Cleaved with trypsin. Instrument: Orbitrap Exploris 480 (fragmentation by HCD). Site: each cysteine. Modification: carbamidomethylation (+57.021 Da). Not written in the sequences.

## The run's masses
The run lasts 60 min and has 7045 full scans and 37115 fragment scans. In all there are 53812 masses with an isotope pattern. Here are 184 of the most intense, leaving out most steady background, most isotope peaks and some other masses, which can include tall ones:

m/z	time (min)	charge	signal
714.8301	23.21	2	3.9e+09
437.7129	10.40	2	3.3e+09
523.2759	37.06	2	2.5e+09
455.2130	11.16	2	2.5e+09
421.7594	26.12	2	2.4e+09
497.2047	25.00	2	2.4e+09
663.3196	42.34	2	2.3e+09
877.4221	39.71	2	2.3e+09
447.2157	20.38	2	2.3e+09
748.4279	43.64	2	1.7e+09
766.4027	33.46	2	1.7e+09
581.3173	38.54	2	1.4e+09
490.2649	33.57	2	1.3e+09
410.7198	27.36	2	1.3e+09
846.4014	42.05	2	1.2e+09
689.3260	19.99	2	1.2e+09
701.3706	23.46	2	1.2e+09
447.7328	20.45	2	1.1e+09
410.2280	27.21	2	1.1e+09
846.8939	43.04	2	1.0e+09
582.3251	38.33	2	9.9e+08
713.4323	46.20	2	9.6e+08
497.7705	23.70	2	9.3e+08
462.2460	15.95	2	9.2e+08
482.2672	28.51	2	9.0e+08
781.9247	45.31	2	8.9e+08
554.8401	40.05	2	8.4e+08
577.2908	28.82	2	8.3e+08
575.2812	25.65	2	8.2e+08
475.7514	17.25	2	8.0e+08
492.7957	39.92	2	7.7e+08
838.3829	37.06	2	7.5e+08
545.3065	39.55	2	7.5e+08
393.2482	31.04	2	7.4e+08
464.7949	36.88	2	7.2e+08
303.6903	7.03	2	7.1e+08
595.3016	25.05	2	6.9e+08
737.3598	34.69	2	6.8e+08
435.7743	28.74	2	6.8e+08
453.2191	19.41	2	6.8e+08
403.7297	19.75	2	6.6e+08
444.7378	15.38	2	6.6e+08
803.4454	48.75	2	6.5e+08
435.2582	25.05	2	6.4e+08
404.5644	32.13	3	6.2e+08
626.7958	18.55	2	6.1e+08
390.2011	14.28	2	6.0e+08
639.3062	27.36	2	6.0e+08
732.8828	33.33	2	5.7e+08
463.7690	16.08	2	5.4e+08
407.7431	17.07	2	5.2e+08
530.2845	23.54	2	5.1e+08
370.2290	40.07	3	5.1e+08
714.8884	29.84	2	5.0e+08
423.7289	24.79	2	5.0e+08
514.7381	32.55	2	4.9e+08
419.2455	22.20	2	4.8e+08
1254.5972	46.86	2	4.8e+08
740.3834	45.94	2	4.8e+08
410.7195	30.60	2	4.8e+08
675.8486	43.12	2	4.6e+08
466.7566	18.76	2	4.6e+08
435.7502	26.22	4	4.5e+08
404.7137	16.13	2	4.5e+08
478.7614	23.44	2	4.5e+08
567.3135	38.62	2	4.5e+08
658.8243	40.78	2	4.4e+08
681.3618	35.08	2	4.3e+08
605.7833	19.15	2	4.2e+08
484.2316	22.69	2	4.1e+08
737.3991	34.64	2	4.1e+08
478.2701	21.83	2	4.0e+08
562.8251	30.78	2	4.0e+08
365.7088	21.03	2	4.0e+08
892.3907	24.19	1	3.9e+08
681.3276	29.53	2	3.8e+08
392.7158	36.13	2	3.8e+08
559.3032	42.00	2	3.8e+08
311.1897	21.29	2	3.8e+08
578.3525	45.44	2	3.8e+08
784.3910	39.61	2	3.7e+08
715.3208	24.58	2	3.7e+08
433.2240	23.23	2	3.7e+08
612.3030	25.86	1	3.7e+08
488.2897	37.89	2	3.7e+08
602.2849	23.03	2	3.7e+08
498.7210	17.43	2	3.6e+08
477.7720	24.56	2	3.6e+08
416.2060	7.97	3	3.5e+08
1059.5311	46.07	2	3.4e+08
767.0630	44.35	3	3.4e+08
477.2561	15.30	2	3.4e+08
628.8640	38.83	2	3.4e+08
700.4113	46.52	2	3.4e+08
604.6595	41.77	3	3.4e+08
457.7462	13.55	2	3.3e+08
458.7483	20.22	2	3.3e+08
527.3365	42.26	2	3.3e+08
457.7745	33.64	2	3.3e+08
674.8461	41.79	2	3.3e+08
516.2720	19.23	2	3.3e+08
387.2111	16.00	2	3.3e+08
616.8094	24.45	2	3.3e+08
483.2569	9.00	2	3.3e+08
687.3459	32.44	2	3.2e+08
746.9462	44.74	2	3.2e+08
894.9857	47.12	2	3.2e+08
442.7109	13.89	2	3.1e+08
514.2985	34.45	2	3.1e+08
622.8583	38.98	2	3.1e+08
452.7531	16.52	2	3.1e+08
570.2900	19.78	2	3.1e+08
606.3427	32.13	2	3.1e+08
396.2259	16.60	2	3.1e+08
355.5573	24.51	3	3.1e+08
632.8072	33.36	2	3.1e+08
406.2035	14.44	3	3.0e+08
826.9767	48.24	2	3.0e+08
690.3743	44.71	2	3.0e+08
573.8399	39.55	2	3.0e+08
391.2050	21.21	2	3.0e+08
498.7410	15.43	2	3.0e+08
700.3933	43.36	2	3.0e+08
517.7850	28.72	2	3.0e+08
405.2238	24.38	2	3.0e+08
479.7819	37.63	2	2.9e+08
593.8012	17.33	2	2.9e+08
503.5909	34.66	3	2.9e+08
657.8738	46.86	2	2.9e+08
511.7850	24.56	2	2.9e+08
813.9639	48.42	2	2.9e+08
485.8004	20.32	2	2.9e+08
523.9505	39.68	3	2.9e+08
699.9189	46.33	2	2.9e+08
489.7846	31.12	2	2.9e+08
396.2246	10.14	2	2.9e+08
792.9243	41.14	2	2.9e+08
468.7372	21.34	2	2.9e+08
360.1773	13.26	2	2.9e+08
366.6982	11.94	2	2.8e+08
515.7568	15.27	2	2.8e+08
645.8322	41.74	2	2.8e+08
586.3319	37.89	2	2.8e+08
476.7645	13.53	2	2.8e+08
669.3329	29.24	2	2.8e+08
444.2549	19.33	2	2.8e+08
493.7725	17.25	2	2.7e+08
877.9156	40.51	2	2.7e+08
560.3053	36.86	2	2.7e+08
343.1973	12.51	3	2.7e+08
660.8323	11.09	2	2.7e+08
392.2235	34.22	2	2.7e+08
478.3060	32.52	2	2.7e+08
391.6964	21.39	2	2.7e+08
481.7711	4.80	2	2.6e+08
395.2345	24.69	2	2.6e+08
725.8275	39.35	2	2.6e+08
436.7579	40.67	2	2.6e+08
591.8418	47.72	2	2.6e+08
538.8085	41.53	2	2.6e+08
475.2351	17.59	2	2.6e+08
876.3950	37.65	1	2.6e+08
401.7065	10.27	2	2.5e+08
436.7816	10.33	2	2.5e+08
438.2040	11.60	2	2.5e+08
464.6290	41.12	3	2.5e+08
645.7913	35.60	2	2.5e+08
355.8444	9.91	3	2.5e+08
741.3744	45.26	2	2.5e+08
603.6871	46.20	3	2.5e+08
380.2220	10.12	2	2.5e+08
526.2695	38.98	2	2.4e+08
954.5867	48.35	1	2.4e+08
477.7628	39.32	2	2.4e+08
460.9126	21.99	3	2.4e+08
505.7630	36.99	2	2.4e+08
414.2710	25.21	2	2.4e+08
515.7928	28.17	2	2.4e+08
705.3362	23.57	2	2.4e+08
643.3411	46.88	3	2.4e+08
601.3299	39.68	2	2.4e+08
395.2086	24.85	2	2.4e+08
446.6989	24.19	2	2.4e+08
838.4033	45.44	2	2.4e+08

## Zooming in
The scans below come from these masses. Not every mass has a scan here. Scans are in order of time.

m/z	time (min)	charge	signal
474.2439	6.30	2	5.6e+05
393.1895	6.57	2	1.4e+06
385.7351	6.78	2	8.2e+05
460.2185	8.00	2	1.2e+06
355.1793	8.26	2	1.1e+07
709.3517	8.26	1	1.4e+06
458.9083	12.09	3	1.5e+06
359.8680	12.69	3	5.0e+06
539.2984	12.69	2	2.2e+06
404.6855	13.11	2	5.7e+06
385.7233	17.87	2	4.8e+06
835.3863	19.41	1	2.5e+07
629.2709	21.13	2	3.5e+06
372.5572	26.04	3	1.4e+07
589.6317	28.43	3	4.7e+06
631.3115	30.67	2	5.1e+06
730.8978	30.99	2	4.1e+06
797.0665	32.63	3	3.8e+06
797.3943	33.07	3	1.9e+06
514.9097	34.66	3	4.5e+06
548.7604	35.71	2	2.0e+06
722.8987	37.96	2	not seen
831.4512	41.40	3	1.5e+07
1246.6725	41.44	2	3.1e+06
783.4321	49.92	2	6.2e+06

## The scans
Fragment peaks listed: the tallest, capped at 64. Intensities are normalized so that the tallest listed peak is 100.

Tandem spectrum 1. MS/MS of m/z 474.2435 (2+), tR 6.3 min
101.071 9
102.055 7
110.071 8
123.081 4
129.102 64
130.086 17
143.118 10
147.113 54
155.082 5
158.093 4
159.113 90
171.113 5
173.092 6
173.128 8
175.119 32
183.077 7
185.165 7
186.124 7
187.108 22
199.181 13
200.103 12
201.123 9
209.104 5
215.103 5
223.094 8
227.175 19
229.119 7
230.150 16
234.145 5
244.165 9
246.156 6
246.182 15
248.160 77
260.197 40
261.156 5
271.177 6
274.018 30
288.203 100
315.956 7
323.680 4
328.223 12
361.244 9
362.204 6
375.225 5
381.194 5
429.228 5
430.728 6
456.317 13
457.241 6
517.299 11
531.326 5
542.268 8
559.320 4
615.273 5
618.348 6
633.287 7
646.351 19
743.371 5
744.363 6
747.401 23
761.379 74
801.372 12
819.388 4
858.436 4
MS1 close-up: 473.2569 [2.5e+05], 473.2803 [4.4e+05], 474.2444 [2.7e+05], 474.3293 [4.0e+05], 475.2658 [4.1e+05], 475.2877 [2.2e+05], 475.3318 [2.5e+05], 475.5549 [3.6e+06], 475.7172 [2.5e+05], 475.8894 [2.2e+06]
Peak labels:
y1 +K	147.113
y3 +VE	375.225
y4 +R	531.326
y5 +D	646.351
y5^2+	323.680
y6 +D	761.379
y6^2+	381.194
y7^2+ +V	430.728
b2 +SV	187.108
b7	801.372
y1-18	129.102
y1-17	130.086
y6-18	743.371
a2	159.113
immonium E	102.055
Proposed sequence: SVDDRVEK [near certain, 99%]

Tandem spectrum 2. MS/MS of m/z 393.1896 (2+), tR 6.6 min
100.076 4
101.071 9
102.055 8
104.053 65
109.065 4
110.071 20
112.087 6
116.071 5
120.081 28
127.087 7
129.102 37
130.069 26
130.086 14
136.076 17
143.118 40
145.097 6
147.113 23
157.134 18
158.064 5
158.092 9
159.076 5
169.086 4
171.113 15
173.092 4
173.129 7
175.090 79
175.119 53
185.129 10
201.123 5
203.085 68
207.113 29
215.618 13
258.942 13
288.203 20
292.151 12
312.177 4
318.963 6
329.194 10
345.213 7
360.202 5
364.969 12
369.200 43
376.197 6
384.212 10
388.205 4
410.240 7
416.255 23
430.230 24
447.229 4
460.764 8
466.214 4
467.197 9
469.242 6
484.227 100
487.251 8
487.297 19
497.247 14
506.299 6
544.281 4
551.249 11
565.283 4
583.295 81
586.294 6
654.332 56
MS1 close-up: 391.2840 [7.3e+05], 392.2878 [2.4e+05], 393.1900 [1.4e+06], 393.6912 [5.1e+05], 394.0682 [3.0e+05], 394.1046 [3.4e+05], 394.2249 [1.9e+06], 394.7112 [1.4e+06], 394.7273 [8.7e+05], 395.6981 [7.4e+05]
Peak labels:
y1 +R	175.119
y2 +H	312.177
y3 +G	369.200
y4 +N[Deamidated]	484.227
y5 +V	583.295
y5^2+	292.151
y6 +A	654.332
b2 +MA	203.085
y1-17	158.092
y4-18	466.214
y4-17	467.197
a2	175.090
int(AV-28)	143.118
int(AV)	171.113
immonium M	104.053
immonium H	110.071
immonium R-17	112.087
Proposed sequence: MAVN[Deamidated]GHR [near certain, 99%]

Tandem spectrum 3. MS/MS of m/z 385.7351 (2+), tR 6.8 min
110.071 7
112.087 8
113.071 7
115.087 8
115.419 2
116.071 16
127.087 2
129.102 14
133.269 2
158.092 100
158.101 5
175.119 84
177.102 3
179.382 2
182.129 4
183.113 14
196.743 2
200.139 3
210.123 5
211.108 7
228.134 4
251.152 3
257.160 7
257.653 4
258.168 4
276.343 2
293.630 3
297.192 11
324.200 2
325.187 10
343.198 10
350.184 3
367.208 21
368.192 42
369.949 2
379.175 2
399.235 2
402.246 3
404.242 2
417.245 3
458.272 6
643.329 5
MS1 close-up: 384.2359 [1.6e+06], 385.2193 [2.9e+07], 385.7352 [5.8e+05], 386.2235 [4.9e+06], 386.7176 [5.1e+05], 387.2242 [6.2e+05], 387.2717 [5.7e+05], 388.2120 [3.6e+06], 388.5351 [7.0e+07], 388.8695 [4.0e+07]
Peak labels: -
Proposed sequence: not identified

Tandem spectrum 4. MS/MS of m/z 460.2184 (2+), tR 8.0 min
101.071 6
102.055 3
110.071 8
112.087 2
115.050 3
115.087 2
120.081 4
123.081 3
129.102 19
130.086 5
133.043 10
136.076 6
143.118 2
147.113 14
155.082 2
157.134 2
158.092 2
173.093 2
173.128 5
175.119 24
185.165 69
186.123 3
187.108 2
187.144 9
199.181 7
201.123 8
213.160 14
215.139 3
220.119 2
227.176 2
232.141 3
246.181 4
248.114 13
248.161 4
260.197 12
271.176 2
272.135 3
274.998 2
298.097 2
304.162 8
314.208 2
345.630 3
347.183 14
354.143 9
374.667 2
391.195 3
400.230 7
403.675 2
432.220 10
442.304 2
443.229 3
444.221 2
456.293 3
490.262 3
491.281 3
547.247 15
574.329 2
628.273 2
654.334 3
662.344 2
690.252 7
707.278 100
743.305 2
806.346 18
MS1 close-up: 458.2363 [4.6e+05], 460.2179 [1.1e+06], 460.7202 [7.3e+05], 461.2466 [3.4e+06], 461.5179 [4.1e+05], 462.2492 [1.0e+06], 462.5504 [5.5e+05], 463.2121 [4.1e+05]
Peak labels:
y1 +R	175.119
y2 +E	304.162
y3 +Q	432.220
y4 +N[Deamidated]	547.247
y5 +C	707.278
y5^2+	354.143
y6 +V	806.346
y6^2+	403.675
b2 +LV	213.160
y1-17	158.092
y5-17	690.252
y5-17^2+	345.630
a2	185.165
immonium Q	101.071
immonium E	102.055
immonium R-17	112.087
immonium C(cam)	133.043
Proposed sequence: LVCN[Deamidated]QER [very likely, 95%]

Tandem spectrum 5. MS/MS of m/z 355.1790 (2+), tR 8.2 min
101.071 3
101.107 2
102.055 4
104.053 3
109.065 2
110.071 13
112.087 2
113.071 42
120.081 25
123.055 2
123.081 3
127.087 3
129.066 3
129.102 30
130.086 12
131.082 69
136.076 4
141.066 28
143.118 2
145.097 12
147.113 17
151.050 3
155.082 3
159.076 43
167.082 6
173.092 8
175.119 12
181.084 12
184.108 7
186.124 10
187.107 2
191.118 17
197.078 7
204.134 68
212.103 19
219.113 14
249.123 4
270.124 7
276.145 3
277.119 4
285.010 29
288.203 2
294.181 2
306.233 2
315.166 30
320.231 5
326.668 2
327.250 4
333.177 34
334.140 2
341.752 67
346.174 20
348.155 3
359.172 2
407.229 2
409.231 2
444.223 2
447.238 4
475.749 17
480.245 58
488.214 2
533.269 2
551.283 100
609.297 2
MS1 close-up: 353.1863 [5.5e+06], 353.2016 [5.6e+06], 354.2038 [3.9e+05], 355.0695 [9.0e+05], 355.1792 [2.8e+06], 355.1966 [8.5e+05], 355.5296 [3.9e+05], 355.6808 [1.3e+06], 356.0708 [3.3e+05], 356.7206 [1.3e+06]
Peak labels:
y1 +K	147.113
y2 +G	204.134
y3 +E	333.177
y4 +F	480.245
y5 +A	551.283
y5^2+	276.145
y6^2+ +T	326.668
b2 +GT	159.076
y1-18	129.102
y1-17	130.086
y2-18	186.124
y2-17	187.107
y3-18	315.166
y5-18	533.269
b2-18	141.066
b3-18	212.103
b4-18	359.172
b5-18	488.214
a2	131.082
precursor-18^2+	346.174
int(TA-28)	145.097
int(TA-18)	155.082
int(TA)	173.092
int(AF-28)	191.118
int(AF)	219.113
int(FE-28)	249.123
int(FE)	277.119
int(FEG)	334.140
int(AFE)	348.155
immonium K	101.107
immonium E	102.055
immonium F	120.081
Proposed sequence: GTAFEGK [near certain, 99%]

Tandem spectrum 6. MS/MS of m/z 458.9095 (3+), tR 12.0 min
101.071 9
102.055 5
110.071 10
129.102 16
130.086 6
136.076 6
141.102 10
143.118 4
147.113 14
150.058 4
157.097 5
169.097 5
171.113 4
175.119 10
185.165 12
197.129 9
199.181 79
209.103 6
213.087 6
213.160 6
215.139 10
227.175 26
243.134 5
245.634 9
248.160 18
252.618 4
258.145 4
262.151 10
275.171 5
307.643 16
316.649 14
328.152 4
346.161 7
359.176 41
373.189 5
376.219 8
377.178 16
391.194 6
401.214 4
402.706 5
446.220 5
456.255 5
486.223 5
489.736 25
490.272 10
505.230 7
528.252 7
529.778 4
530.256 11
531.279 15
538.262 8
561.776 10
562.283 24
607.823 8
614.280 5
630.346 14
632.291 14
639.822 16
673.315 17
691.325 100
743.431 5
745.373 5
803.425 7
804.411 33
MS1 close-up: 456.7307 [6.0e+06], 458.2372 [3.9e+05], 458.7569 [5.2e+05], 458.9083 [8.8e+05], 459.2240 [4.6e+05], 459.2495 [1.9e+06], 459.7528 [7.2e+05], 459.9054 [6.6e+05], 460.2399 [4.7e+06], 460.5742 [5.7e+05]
Peak labels:
y1 +K	147.113
y2 +T	248.160
y5 +APD	531.279
y6 +V	630.346
y7 +I	743.431
b2 +HA	209.103
b3 +H	346.161
b5^2+ +AS	252.618
b6 +Q	632.291
b6^2+	316.649
b7 +I	745.373
b7^2+	373.189
y1-18	129.102
y1-17	130.086
b3-18	328.152
b5-18	486.223
b6-18	614.280
b6-18^2+	307.643
immonium Q	101.071
immonium H	110.071
Proposed sequence: HAHASQIVAPDTK [near certain, 99%]

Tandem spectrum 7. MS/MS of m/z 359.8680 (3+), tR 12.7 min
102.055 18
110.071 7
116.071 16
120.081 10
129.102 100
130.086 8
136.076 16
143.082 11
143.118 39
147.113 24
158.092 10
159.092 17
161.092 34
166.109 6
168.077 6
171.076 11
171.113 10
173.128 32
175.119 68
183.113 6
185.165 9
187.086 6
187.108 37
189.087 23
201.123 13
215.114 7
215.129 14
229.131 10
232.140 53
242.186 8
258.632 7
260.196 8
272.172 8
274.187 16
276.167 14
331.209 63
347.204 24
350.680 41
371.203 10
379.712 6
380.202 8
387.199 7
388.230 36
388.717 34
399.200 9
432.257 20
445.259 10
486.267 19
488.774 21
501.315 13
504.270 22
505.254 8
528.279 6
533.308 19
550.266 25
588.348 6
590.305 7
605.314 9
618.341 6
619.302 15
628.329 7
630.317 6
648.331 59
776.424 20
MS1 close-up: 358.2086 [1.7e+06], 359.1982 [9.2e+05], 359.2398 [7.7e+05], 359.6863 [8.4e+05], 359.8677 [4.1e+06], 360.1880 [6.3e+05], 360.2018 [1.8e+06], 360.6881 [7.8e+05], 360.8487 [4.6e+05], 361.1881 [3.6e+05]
Peak labels:
y1 +R	175.119
y2 +G	232.140
y3 +V	331.209
y3^2+	166.109
y4 +T	432.257
y5 +T	533.308
y6 +D	648.331
y7 +K	776.424
y7^2+	388.717
y8^2+ +L	445.259
y9^2+ +S	488.774
b2 +TS	189.087
y1-17	158.092
y2-17	215.114
y6-18	630.317
y7-18^2+	379.712
y7-17^2+	380.202
b2-18	171.076
b6-18	628.329
a2	161.092
Proposed sequence: TSLKDTTVGR [near certain, 99%]

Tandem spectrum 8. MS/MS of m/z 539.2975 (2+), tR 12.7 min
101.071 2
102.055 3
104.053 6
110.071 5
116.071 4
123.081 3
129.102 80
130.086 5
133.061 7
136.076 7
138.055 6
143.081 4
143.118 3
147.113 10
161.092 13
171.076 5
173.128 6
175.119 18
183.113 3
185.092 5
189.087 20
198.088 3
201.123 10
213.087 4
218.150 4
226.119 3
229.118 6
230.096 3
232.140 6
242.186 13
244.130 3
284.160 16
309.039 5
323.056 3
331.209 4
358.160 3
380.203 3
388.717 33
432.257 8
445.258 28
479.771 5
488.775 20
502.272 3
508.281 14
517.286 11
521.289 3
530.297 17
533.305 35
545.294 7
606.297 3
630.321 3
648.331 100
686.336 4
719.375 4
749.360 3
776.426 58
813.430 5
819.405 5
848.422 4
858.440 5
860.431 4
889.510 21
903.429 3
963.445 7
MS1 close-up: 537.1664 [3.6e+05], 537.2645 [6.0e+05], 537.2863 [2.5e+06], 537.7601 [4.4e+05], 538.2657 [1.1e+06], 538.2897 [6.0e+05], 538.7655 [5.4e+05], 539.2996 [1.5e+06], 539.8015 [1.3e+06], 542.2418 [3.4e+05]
The same neutral mass as scan 7, at another charge and at about the same time. Recurring here: scan 7's y3, y4, y5, y6, y7, y7^2+, y8^2+ and y9^2+.
Peak labels:
y1 +R	175.119
y2 +G	232.140
y3 +V	331.209
y4 +T	432.257
y5 +T	533.305
y6 +D	648.331
y7 +K	776.426
y7^2+	388.717
y8 +L	889.510
y8^2+	445.258
y9^2+ +S	488.775
b2 +TS	189.087
b5 +LKD	545.294
y6-18	630.321
y7-17^2+	380.203
y9-18^2+	479.771
b2-18	171.076
b3-18	284.160
a2	161.092
precursor-18^2+	530.297
int(SL-28)	173.128
int(SL-18)	183.113
int(SL)	201.123
int(LK)	242.186
int(KD)	244.130
Proposed sequence: TSLKDTTVGR [near certain, 99%]

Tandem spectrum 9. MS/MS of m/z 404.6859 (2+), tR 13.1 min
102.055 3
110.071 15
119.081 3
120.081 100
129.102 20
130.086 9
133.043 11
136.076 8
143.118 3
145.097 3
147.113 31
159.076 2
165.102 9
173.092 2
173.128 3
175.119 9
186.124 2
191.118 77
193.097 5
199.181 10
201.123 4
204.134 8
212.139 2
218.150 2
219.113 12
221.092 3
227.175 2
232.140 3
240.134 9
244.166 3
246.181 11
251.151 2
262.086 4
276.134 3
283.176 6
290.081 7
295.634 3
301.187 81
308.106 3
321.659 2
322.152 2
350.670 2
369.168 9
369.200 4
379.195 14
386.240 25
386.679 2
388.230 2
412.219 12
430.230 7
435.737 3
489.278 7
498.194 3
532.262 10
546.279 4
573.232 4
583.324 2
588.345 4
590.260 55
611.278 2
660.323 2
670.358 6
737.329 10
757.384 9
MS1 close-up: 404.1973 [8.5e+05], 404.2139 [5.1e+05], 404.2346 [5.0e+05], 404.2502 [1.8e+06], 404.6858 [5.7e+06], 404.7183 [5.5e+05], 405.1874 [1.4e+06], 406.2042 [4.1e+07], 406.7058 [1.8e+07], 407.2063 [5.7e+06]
Peak labels:
y1 +K	147.113
y2 +G	204.134
y3 +P	301.187
y4 +E	430.230
y5 +C	590.260
y5^2+	295.634
y6 +F	737.329
y6^2+	369.168
b2 +AF	219.113
y1-18	129.102
y1-17	130.086
y2-18	186.124
y3-18	283.176
y4-18	412.219
y5-17	573.232
a2	191.118
int(CE-28)	262.086
int(CE)	290.081
int(FC)	308.106
immonium E	102.055
immonium F	120.081
immonium C(cam)	133.043
Proposed sequence: AFCEPGK [near certain, 99%]

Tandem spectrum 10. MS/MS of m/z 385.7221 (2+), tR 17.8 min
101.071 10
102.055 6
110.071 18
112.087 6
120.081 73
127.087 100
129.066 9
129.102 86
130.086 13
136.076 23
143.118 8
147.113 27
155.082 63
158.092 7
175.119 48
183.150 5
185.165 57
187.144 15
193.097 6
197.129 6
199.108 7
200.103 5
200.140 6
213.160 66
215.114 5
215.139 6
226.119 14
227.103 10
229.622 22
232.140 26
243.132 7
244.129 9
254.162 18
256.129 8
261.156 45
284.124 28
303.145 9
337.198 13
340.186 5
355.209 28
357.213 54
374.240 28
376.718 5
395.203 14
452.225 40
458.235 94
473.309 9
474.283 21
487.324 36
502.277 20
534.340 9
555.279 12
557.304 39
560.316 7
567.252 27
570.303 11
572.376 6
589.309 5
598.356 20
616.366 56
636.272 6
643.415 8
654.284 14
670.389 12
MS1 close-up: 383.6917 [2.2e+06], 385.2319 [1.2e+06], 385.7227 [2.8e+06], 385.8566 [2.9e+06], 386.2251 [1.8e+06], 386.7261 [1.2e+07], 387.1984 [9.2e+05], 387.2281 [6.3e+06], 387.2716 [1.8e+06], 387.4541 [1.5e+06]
Peak labels:
y1 +K	147.113
y2 +N	261.156
y3 +L	374.240
y4 +L	487.324
y5 +E	616.366
y6^2+ +P	357.213
b2 +GP	155.082
b3 +E	284.124
y1-18	129.102
y1-17	130.086
y2-17	244.129
y5-18	598.356
a2	127.087
a3	256.129
precursor-18^2+	376.718
int(PEL)	340.186
immonium E	102.055
Proposed sequence: GPELLNK [near certain, 99%]

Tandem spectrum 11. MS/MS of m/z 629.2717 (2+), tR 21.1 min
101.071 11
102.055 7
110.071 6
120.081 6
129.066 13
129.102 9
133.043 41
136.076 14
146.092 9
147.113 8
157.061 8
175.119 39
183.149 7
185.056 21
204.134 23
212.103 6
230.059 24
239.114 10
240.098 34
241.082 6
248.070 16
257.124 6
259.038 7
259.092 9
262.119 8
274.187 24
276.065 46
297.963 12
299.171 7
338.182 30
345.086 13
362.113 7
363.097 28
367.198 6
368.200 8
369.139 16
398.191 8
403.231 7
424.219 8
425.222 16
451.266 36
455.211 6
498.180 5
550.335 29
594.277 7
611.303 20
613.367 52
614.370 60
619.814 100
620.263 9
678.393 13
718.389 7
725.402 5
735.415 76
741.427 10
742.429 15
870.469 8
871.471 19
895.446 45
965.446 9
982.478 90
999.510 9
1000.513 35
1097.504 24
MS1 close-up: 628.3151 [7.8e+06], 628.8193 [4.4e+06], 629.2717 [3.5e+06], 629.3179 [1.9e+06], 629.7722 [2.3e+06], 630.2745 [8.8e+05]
Peak labels:
y1 +R	175.119
y2 +Y	338.182
y3 +L	451.266
y4 +V	550.335
y5 +Q	678.393
y6 +G	735.415
y7 +C	895.446
y8 +S	982.478
y9 +D	1097.504
b2 +CD	276.065
b3 +S	363.097
y6-17	718.389
y8-17	965.446
b3-18	345.086
a1	133.043
a2	248.070
precursor-18^2+	620.263
immonium Q	101.071
immonium Y	136.076
Proposed sequence: CDSCGQVLYR [near certain, 99%]

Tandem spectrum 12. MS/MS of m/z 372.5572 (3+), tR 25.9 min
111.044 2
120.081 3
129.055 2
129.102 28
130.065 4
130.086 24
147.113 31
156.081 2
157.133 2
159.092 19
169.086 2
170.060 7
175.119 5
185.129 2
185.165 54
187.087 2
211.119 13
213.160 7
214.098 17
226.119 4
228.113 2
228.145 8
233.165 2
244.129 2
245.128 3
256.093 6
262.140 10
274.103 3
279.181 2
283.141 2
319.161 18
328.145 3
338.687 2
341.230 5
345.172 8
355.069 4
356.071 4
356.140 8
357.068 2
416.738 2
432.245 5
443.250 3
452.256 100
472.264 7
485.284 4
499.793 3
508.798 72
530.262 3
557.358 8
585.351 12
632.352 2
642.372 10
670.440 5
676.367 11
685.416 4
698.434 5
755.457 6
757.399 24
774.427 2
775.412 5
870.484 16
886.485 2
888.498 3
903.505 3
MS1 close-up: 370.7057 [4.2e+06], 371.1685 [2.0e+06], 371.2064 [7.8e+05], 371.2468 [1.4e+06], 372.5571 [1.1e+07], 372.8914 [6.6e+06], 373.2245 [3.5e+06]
Peak labels:
y1 +K	147.113
y2 +D	262.140
y3 +G	319.161
y4 +I	432.245
y6 +PF	676.367
y6^2+	338.687
y7^2+ +R	416.738
y8 +A	903.505
y8^2+	452.256
y9^2+ +I	508.798
b2 +VI	213.160
b9^2+	485.284
y1-18	129.102
y1-17	130.086
y2-18	244.129
y8-17	886.485
y8-18^2+	443.250
y9-18^2+	499.793
a2	185.165
int(IA-28)	157.133
int(IA)	185.129
int(AR)	228.145
int(PF)	245.128
int(IAR)	341.230
int(ARPF)	472.264
int(PFIGD)	530.262
immonium F	120.081
Proposed sequence: VIARPFIGDK [near certain, 99%]

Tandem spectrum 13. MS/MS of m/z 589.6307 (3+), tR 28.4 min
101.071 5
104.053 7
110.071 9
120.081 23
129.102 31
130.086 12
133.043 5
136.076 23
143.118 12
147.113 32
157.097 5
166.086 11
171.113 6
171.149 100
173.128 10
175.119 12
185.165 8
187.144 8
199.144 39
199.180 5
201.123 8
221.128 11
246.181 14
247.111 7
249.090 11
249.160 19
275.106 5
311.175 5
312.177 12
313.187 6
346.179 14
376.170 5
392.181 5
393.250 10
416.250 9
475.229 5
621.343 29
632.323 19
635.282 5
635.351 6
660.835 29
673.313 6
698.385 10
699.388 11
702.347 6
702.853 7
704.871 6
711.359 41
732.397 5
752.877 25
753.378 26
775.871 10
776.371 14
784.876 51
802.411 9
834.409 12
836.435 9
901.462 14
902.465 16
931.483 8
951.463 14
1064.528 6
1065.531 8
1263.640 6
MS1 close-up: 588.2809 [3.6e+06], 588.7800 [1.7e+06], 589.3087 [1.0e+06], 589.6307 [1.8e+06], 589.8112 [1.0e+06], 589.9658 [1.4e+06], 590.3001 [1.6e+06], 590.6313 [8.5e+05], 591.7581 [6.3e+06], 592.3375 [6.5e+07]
Peak labels:
y1 +K	147.113
y2 +V	246.181
y3 +F	393.250
y5 +PM	621.343
y5^2+	311.175
y7 +NT	836.435
y8 +D	951.463
y11 +PSK	1263.640
y11^2+	632.323
y12^2+ +G	660.835
y13^2+ +T	711.359
y14^2+ +M[Oxidation]	784.876
y15^2+ +V	834.409
b2 +VV	199.144
b3 +M[Oxidation]	346.179
y1-18	129.102
y1-17	130.086
y13-18^2+	702.347
y14-64^2+	752.877
y14-18^2+	775.871
y15-64^2+	802.411
a2	171.149
int(VM[Oxidation])	247.111
int(M[Oxidation]T)	249.090
int(PSK)	313.187
int(PMF)	376.170
immonium M	104.053
immonium F	120.081
y13-18^2+ M+1	702.853
y14-64^2+ M+1	753.378
y14-18^2+ M+1	776.371
Proposed sequence: VVM[Oxidation]TGPSKDNTPMFVK [near certain, 99%]

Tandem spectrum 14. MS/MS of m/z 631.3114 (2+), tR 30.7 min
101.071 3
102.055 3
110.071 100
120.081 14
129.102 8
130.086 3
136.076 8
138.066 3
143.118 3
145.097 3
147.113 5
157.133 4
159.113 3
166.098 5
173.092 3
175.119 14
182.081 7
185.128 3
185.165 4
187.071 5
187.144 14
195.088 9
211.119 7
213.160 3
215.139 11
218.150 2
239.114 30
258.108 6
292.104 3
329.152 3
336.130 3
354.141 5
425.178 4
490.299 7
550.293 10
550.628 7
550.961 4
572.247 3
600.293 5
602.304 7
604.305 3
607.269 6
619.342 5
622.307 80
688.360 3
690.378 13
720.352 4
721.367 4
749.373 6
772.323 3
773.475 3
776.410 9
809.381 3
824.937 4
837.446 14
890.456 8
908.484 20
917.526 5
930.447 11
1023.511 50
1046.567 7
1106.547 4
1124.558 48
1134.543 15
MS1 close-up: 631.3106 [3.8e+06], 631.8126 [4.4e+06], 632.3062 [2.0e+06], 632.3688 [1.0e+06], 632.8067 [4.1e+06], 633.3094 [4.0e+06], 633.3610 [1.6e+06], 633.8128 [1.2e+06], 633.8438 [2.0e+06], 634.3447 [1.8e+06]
Peak labels:
y1 +R	175.119
y4 +LTT	490.299
y5 +E	619.342
y6 +A	690.378
y7 +F	837.446
y8 +A	908.484
y9 +D	1023.511
y10 +T	1124.558
b2 +HT	239.114
b3 +D	354.141
b4 +A	425.178
b5 +F	572.247
b7 +AE	772.323
y10-18	1106.547
b3-18	336.130
a2	211.119
precursor-18^2+	622.307
int(DA)	187.071
int(LT-28)	187.144
int(LT)	215.139
immonium E	102.055
immonium H	110.071
immonium F	120.081
Proposed sequence: HTDAFAELTTR [near certain, 99%]

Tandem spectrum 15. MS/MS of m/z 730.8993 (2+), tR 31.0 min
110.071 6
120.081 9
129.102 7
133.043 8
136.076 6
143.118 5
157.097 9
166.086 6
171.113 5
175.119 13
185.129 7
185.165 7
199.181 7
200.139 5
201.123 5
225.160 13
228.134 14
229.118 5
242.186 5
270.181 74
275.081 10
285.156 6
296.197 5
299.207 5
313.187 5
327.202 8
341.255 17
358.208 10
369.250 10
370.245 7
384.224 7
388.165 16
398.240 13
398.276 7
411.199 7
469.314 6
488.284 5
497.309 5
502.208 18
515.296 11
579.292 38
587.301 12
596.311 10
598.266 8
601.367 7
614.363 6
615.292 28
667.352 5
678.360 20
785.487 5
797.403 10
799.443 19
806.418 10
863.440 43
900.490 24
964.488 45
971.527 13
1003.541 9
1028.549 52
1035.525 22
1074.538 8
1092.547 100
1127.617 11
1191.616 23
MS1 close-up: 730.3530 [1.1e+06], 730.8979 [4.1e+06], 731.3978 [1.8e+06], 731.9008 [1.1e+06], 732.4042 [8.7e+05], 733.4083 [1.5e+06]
Peak labels:
y1 +R	175.119
y5	579.292
y6 +V	678.360
y7 +Q	806.418
y8 +G	863.440
y9 +T	964.488
y10 +A	1035.525
y11 +G	1092.547
y12 +V	1191.616
y12^2+	596.311
b2 +VG	157.097
b3 +I	270.181
b4 +V	369.250
b6 +GA	497.309
y5-64	515.296
y6-64	614.363
y8-64	799.443
y9-64	900.490
y10-64	971.527
y11-64	1028.549
y11-18	1074.538
y12-64	1127.617
y12-18^2+	587.301
a2	129.102
a3	242.186
a4	341.255
a6	469.314
int(GI-28)	143.118
int(GI)	171.113
int(QV-28)	200.139
int(TV)	201.123
int(QV)	228.134
int(GQV)	285.156
int(GIVG)	327.202
Proposed sequence: VGIVGATGQVGTVM[Oxidation]R [near certain, 99%]

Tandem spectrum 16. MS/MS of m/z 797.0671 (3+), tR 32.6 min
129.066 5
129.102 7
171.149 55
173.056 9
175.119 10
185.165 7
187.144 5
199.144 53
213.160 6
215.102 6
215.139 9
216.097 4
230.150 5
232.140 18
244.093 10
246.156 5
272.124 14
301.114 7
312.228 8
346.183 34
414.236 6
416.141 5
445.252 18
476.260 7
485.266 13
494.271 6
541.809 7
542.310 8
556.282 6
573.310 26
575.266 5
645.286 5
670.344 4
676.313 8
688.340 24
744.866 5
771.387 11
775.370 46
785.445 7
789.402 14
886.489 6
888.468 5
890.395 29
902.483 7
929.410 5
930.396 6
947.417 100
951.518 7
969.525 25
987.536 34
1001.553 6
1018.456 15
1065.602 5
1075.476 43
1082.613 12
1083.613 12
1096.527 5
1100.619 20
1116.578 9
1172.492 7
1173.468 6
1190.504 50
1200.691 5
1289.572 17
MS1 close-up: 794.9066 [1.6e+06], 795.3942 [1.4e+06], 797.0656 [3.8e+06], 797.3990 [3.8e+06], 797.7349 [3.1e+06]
Peak labels:
y1 +R	175.119
y2 +G	232.140
y3 +N	346.183
y4 +V	445.252
y5 +Q	573.310
y6 +D	688.340
y7 +S	775.370
y8 +D	890.395
y9 +G	947.417
y10 +A	1018.456
y11 +G	1075.476
y12 +D	1190.504
y13 +V	1289.572
y13^2+	645.286
b2 +VV	199.144
b3 +I	312.228
b7	785.445
b8 +T	886.489
b9 +T	987.536
b9^2+	494.271
b10 +I	1100.619
y5-17	556.282
y9-18	929.410
y9-17	930.396
y12-18	1172.492
y12-17	1173.468
b9-18	969.525
b9-18^2+	485.266
b10-18	1082.613
b10-18^2+	541.809
a2	171.149
int(GA)	129.066
int(DG)	173.056
int(VI-28)	185.165
int(IT-28)	187.144
int(VI)	213.160
int(VD)	215.102
int(IT)	215.139
int(DQ-28)	216.097
int(TK)	230.150
int(DQ)	244.093
int(VDG)	272.124
int(DGAG)	301.114
b10-18^2+ M+1	542.310
b10-18 M+1	1083.613
Proposed sequence: VVITKDETTIVDGAGDSDQVNGR [near certain, 99%]

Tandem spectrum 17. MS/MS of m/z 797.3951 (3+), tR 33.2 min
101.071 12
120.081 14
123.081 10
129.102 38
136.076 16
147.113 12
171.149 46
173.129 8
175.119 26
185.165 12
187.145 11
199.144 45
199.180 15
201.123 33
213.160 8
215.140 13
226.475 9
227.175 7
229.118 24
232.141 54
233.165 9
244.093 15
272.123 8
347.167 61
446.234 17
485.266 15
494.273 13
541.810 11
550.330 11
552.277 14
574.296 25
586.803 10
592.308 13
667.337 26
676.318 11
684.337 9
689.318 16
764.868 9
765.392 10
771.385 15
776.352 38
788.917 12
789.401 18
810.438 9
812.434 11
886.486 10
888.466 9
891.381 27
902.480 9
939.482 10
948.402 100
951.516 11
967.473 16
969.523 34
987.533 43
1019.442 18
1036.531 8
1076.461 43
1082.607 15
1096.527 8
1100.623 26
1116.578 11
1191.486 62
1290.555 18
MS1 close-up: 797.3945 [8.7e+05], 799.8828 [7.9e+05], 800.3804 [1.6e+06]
Against scan 16, this peptide measures about 0.98 Da heavier. Recurring here: scan 16's b2, b8, b9, b9^2+, b10, y1 and y2. Moved by the same mass: that scan's y3 to 347.167, y4 to 446.234, y5 to 574.296, y6 to 689.318, y7 to 776.352.
Peak labels:
y1 +R	175.119
y2 +G	232.141
y3 +N[Deamidated]	347.167
y4 +V	446.234
y5 +Q	574.296
y6 +D	689.318
y7 +S	776.352
y8 +D	891.381
y9 +G	948.402
y10 +A	1019.442
y11 +G	1076.461
y12 +D	1191.486
y13 +V	1290.555
y21^2+	1096.527
b2 +VV	199.144
b8	886.486
b9 +T	987.533
b9^2+	494.273
b10 +I	1100.623
b9-18	969.523
b9-18^2+	485.266
b10-18	1082.607
b10-18^2+	541.810
a2	171.149
int(VI-28)	185.165
int(IT-28)	187.145
int(VI)	213.160
int(IT)	215.140
int(DQ)	244.093
int(VDG)	272.123
immonium Q	101.071
Proposed sequence: VVITKDETTIVDGAGDSDQVN[Deamidated]GR [near certain, 99%]

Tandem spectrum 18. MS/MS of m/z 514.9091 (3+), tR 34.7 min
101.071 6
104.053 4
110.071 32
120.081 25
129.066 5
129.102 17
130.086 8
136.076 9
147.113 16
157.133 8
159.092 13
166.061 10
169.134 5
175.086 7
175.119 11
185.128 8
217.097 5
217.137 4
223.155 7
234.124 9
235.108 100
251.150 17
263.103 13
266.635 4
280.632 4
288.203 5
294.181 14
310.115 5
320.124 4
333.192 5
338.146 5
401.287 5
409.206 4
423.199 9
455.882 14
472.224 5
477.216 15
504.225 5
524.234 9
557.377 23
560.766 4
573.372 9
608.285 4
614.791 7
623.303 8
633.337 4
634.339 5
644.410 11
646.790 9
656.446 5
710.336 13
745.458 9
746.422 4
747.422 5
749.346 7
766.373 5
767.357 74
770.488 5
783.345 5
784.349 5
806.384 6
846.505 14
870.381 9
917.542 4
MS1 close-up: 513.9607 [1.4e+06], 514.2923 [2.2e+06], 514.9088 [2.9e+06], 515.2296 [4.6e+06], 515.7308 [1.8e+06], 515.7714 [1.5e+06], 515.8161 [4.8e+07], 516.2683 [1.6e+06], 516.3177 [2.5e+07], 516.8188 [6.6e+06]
Peak labels:
y1 +K	147.113
y2 +W	333.192
y4 +M[Oxidation]Q	608.285
y6 +DF	870.381
y7^2+ +H	504.225
y8^2+ +L	560.766
y10^2+ +GD	646.790
y11^3+ +H	477.216
b2 +LH	251.150
b4 +GD	423.199
y1-18	129.102
y1-17	130.086
y6-64	806.384
y7-64^2+	472.224
y10-64^2+	614.791
a2	223.155
int(HGD)	310.115
immonium Q	101.071
immonium M	104.053
immonium H	110.071
immonium F	120.081
immonium W	159.092
Proposed sequence: LHGDLHDFM[Oxidation]QWK [near certain, 99%]

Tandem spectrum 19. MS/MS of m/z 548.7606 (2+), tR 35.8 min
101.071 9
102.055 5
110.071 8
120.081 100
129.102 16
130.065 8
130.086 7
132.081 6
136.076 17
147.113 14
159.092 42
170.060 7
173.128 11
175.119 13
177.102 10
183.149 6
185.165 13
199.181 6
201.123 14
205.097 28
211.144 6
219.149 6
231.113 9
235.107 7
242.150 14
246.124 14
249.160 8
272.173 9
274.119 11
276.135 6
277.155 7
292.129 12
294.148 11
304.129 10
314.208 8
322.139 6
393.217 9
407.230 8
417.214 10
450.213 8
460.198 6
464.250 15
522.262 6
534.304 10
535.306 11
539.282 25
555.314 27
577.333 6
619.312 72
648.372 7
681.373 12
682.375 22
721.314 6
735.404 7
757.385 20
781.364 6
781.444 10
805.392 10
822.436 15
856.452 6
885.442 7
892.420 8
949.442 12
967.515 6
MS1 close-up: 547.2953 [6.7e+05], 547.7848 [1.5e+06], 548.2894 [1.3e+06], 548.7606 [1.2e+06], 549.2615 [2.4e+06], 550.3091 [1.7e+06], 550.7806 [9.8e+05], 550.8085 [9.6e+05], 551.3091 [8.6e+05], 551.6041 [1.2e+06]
Peak labels:
y1 +K	147.113
y2 +M[Oxidation]	294.148
y3 +V	393.217
y4 +E	522.262
y5 +P	619.312
y6 +W	805.392
y7 +S	892.420
y8 +G	949.442
b2 +FG	205.097
b3 +S	292.129
y1-18	129.102
y1-17	130.086
y5-64	555.314
y8-64	885.442
b3-18	274.119
b4-18	460.198
a2	177.102
immonium E	102.055
immonium F	120.081
immonium W	159.092
Proposed sequence: FGSWPEVM[Oxidation]K [near certain, 99%]

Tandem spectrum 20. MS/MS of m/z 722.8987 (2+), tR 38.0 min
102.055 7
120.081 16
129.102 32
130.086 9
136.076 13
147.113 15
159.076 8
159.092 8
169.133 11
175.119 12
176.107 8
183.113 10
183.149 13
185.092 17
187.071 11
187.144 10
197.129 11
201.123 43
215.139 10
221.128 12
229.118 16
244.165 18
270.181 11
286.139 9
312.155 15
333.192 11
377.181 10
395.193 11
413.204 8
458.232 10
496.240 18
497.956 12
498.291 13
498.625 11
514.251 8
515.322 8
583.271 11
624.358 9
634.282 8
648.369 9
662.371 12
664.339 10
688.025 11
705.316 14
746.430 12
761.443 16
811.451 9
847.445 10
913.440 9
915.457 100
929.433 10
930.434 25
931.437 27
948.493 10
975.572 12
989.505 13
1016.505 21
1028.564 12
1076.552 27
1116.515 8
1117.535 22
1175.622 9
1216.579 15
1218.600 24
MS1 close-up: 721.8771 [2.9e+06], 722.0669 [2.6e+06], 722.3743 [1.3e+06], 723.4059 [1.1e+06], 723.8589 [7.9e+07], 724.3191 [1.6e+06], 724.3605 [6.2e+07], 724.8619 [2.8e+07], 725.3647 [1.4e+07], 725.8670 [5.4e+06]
Against scan 15, the neutral mass is about 16.00 Da lighter. Shared peaks include scan 15's b3 and y1. Moved by the same mass: scan 15's y6 to 662.371, y8 to 847.445, y9 to 948.493, y11 to 1076.552, y12 to 1175.622.
Peak labels:
y1 +R	175.119
y6	662.371
y8 +GQ	847.445
y9 +T	948.493
y11 +GA	1076.552
y12 +V	1175.622
b3 +VGI	270.181
a2	129.102
Proposed sequence: VGIVGATGQVGTVMR [very likely, 90%]
Another precursor seems to contribute: EVTTTPLAADDWK (2+), giving y1 147.113, b2 229.118, y2 333.192, y5 634.282, y6 705.316, y8 915.457, y9 1016.505, y11 1218.600

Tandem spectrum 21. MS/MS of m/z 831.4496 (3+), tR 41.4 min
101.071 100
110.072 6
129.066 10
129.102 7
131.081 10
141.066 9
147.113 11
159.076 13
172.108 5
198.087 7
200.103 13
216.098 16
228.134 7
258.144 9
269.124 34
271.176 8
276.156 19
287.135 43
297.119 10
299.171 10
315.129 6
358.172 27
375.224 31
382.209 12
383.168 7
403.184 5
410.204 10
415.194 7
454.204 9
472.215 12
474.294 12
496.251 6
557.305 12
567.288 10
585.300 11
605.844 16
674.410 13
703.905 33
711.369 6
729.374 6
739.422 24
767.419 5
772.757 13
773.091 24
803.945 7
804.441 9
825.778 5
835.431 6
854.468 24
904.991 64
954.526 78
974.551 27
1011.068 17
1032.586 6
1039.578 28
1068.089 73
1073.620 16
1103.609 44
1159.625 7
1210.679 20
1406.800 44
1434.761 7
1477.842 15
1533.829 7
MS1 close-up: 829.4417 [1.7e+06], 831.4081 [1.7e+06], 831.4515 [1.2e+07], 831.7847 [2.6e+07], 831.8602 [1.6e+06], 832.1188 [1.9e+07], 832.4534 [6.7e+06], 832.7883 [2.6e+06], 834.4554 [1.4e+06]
Peak labels:
y1 +K	147.113
y2 +E	276.156
y3 +V	375.224
y4 +V	474.294
y6 +SL	674.410
y9 +SNV	974.551
y10 +V	1073.620
y11 +H	1210.679
y11^2+	605.844
y13 +PV	1406.800
y13^2+	703.905
y14 +A	1477.842
y14^2+	739.422
y15^2+ +E	803.945
y16^2+ +T	854.468
y17^2+ +T	904.991
y18^2+ +V	954.526
y19^2+ +I	1011.068
y20^2+ +G	1039.578
y21^2+ +G	1068.089
y22^2+ +A	1103.609
b2 +AS	159.076
b3 +Q	287.135
b4 +A	358.172
b5 +G	415.194
b6 +G	472.215
b7 +I	585.300
y1-18	129.102
y2-18	258.144
b2-18	141.066
b3-18	269.124
b6-18	454.204
b7-18	567.288
a2	131.081
a7	557.305
precursor-17^3+	825.778
int(AG)	129.066
int(QA-28)	172.108
int(SQ-18)	198.087
int(QA)	200.103
int(SQ)	216.098
int(GGI)	228.134
int(AGGI)	299.171
int(TTEA)	403.184
immonium Q	101.071
immonium H	110.072
y15^2+ M+1	804.441
Proposed sequence: ASQAGGIVTTEAPVHVSNVSLVVEK [near certain, 99%]

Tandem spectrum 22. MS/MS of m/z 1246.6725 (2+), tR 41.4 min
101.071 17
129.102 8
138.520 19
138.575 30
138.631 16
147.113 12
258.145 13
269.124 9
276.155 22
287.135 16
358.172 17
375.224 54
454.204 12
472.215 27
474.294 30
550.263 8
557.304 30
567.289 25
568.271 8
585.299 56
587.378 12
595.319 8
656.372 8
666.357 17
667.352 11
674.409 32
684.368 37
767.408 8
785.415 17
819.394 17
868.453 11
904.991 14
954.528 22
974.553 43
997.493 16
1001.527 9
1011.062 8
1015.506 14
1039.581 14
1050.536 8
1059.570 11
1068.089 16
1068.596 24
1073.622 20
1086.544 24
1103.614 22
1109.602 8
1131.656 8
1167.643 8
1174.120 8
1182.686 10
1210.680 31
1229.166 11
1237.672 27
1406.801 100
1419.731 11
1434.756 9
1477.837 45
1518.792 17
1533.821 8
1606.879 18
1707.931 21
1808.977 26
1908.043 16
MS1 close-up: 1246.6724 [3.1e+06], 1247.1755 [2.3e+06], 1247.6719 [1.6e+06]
The same neutral mass as scan 21, at another charge and at about the same time. The peaks in common include scan 21's y13, y14, y17^2+, y18^2+, y19^2+, y20^2+, y21^2+ and y22^2+.
Peak labels:
y1 +K	147.113
y2 +E	276.155
y3 +V	375.224
y4 +V	474.294
y5 +L	587.378
y6 +S	674.409
y9 +SNV	974.553
y10 +V	1073.622
y11 +H	1210.680
y13 +PV	1406.801
y14 +A	1477.837
y15 +E	1606.879
y16 +T	1707.931
y17 +T	1808.977
y17^2+	904.991
y18 +V	1908.043
y18^2+	954.528
y19^2+ +I	1011.062
y20^2+ +G	1039.581
y21^2+ +G	1068.089
y22^2+ +A	1103.614
y23^2+ +Q	1167.643
b3 +ASQ	287.135
b4 +A	358.172
b6 +GG	472.215
b7 +I	585.299
b8 +V	684.368
b9 +T	785.415
b11 +TE	1015.506
b12 +A	1086.544
b15 +PVH	1419.731
b16 +V	1518.792
b22^2+	1059.570
y1-18	129.102
y2-18	258.145
b3-18	269.124
b6-18	454.204
b7-18	567.289
b7-17	568.271
b8-18	666.357
b9-18	767.408
b10-18	868.453
b11-18	997.493
a7	557.304
a8	656.372
precursor-18^2+	1237.672
immonium Q	101.071
y21^2+ M+1	1068.596
Proposed sequence: ASQAGGIVTTEAPVHVSNVSLVVEK [near certain, 99%]

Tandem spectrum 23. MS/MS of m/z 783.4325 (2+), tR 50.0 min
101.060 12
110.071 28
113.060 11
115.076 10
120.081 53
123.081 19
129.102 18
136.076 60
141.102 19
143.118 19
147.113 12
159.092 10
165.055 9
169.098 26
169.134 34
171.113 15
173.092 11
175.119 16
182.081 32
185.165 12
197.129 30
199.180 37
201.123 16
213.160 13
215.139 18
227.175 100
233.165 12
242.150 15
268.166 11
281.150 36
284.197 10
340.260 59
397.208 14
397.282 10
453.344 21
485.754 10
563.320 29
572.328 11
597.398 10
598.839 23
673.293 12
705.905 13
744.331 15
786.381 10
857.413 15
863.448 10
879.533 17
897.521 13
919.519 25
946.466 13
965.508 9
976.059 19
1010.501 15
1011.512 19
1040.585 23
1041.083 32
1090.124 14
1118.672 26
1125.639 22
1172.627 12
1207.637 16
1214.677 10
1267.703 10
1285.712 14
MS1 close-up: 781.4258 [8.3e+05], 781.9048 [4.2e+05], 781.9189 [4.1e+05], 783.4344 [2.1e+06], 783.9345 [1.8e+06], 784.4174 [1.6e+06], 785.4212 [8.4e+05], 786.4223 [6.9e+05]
Peak labels:
y1 +Y	182.081
y2 +V	281.150
b2 +LL	227.175
b3 +I	340.260
b4 +L	453.344
b6 +GS	597.398
b10	879.533
b13 +YTA	1214.677
b14 +A	1285.712
b12-18	1125.639
b14-18	1267.703
a2	199.180
int(AAV)	242.150
int(ILG)	284.197
int(LILG)	397.282
immonium Y	136.076
Proposed sequence: LLILGSGPAGYTAAVY [near certain, 99%]

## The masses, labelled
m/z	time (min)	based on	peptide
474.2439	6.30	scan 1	SVDDRVEK
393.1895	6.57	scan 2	MAVN[Deamidated]GHR
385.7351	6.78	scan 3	no label
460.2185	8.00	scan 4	LVCN[Deamidated]QER
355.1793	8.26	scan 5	GTAFEGK
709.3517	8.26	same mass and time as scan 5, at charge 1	GTAFEGK
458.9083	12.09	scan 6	HAHASQIVAPDTK
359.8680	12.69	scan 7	TSLKDTTVGR
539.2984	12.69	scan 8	TSLKDTTVGR
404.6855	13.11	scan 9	AFCEPGK
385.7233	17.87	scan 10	GPELLNK
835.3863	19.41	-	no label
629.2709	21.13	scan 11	CDSCGQVLYR
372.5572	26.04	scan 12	VIARPFIGDK
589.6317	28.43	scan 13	VVM[Oxidation]TGPSKDNTPMFVK
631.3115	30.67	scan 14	HTDAFAELTTR
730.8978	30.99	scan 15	VGIVGATGQVGTVM[Oxidation]R
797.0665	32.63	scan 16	VVITKDETTIVDGAGDSDQVNGR
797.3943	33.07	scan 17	VVITKDETTIVDGAGDSDQVN[Deamidated]GR
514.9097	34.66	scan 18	LHGDLHDFM[Oxidation]QWK
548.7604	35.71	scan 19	FGSWPEVM[Oxidation]K
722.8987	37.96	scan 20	VGIVGATGQVGTVMR
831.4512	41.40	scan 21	ASQAGGIVTTEAPVHVSNVSLVVEK
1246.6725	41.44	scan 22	ASQAGGIVTTEAPVHVSNVSLVVEK
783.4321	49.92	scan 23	LLILGSGPAGYTAAVY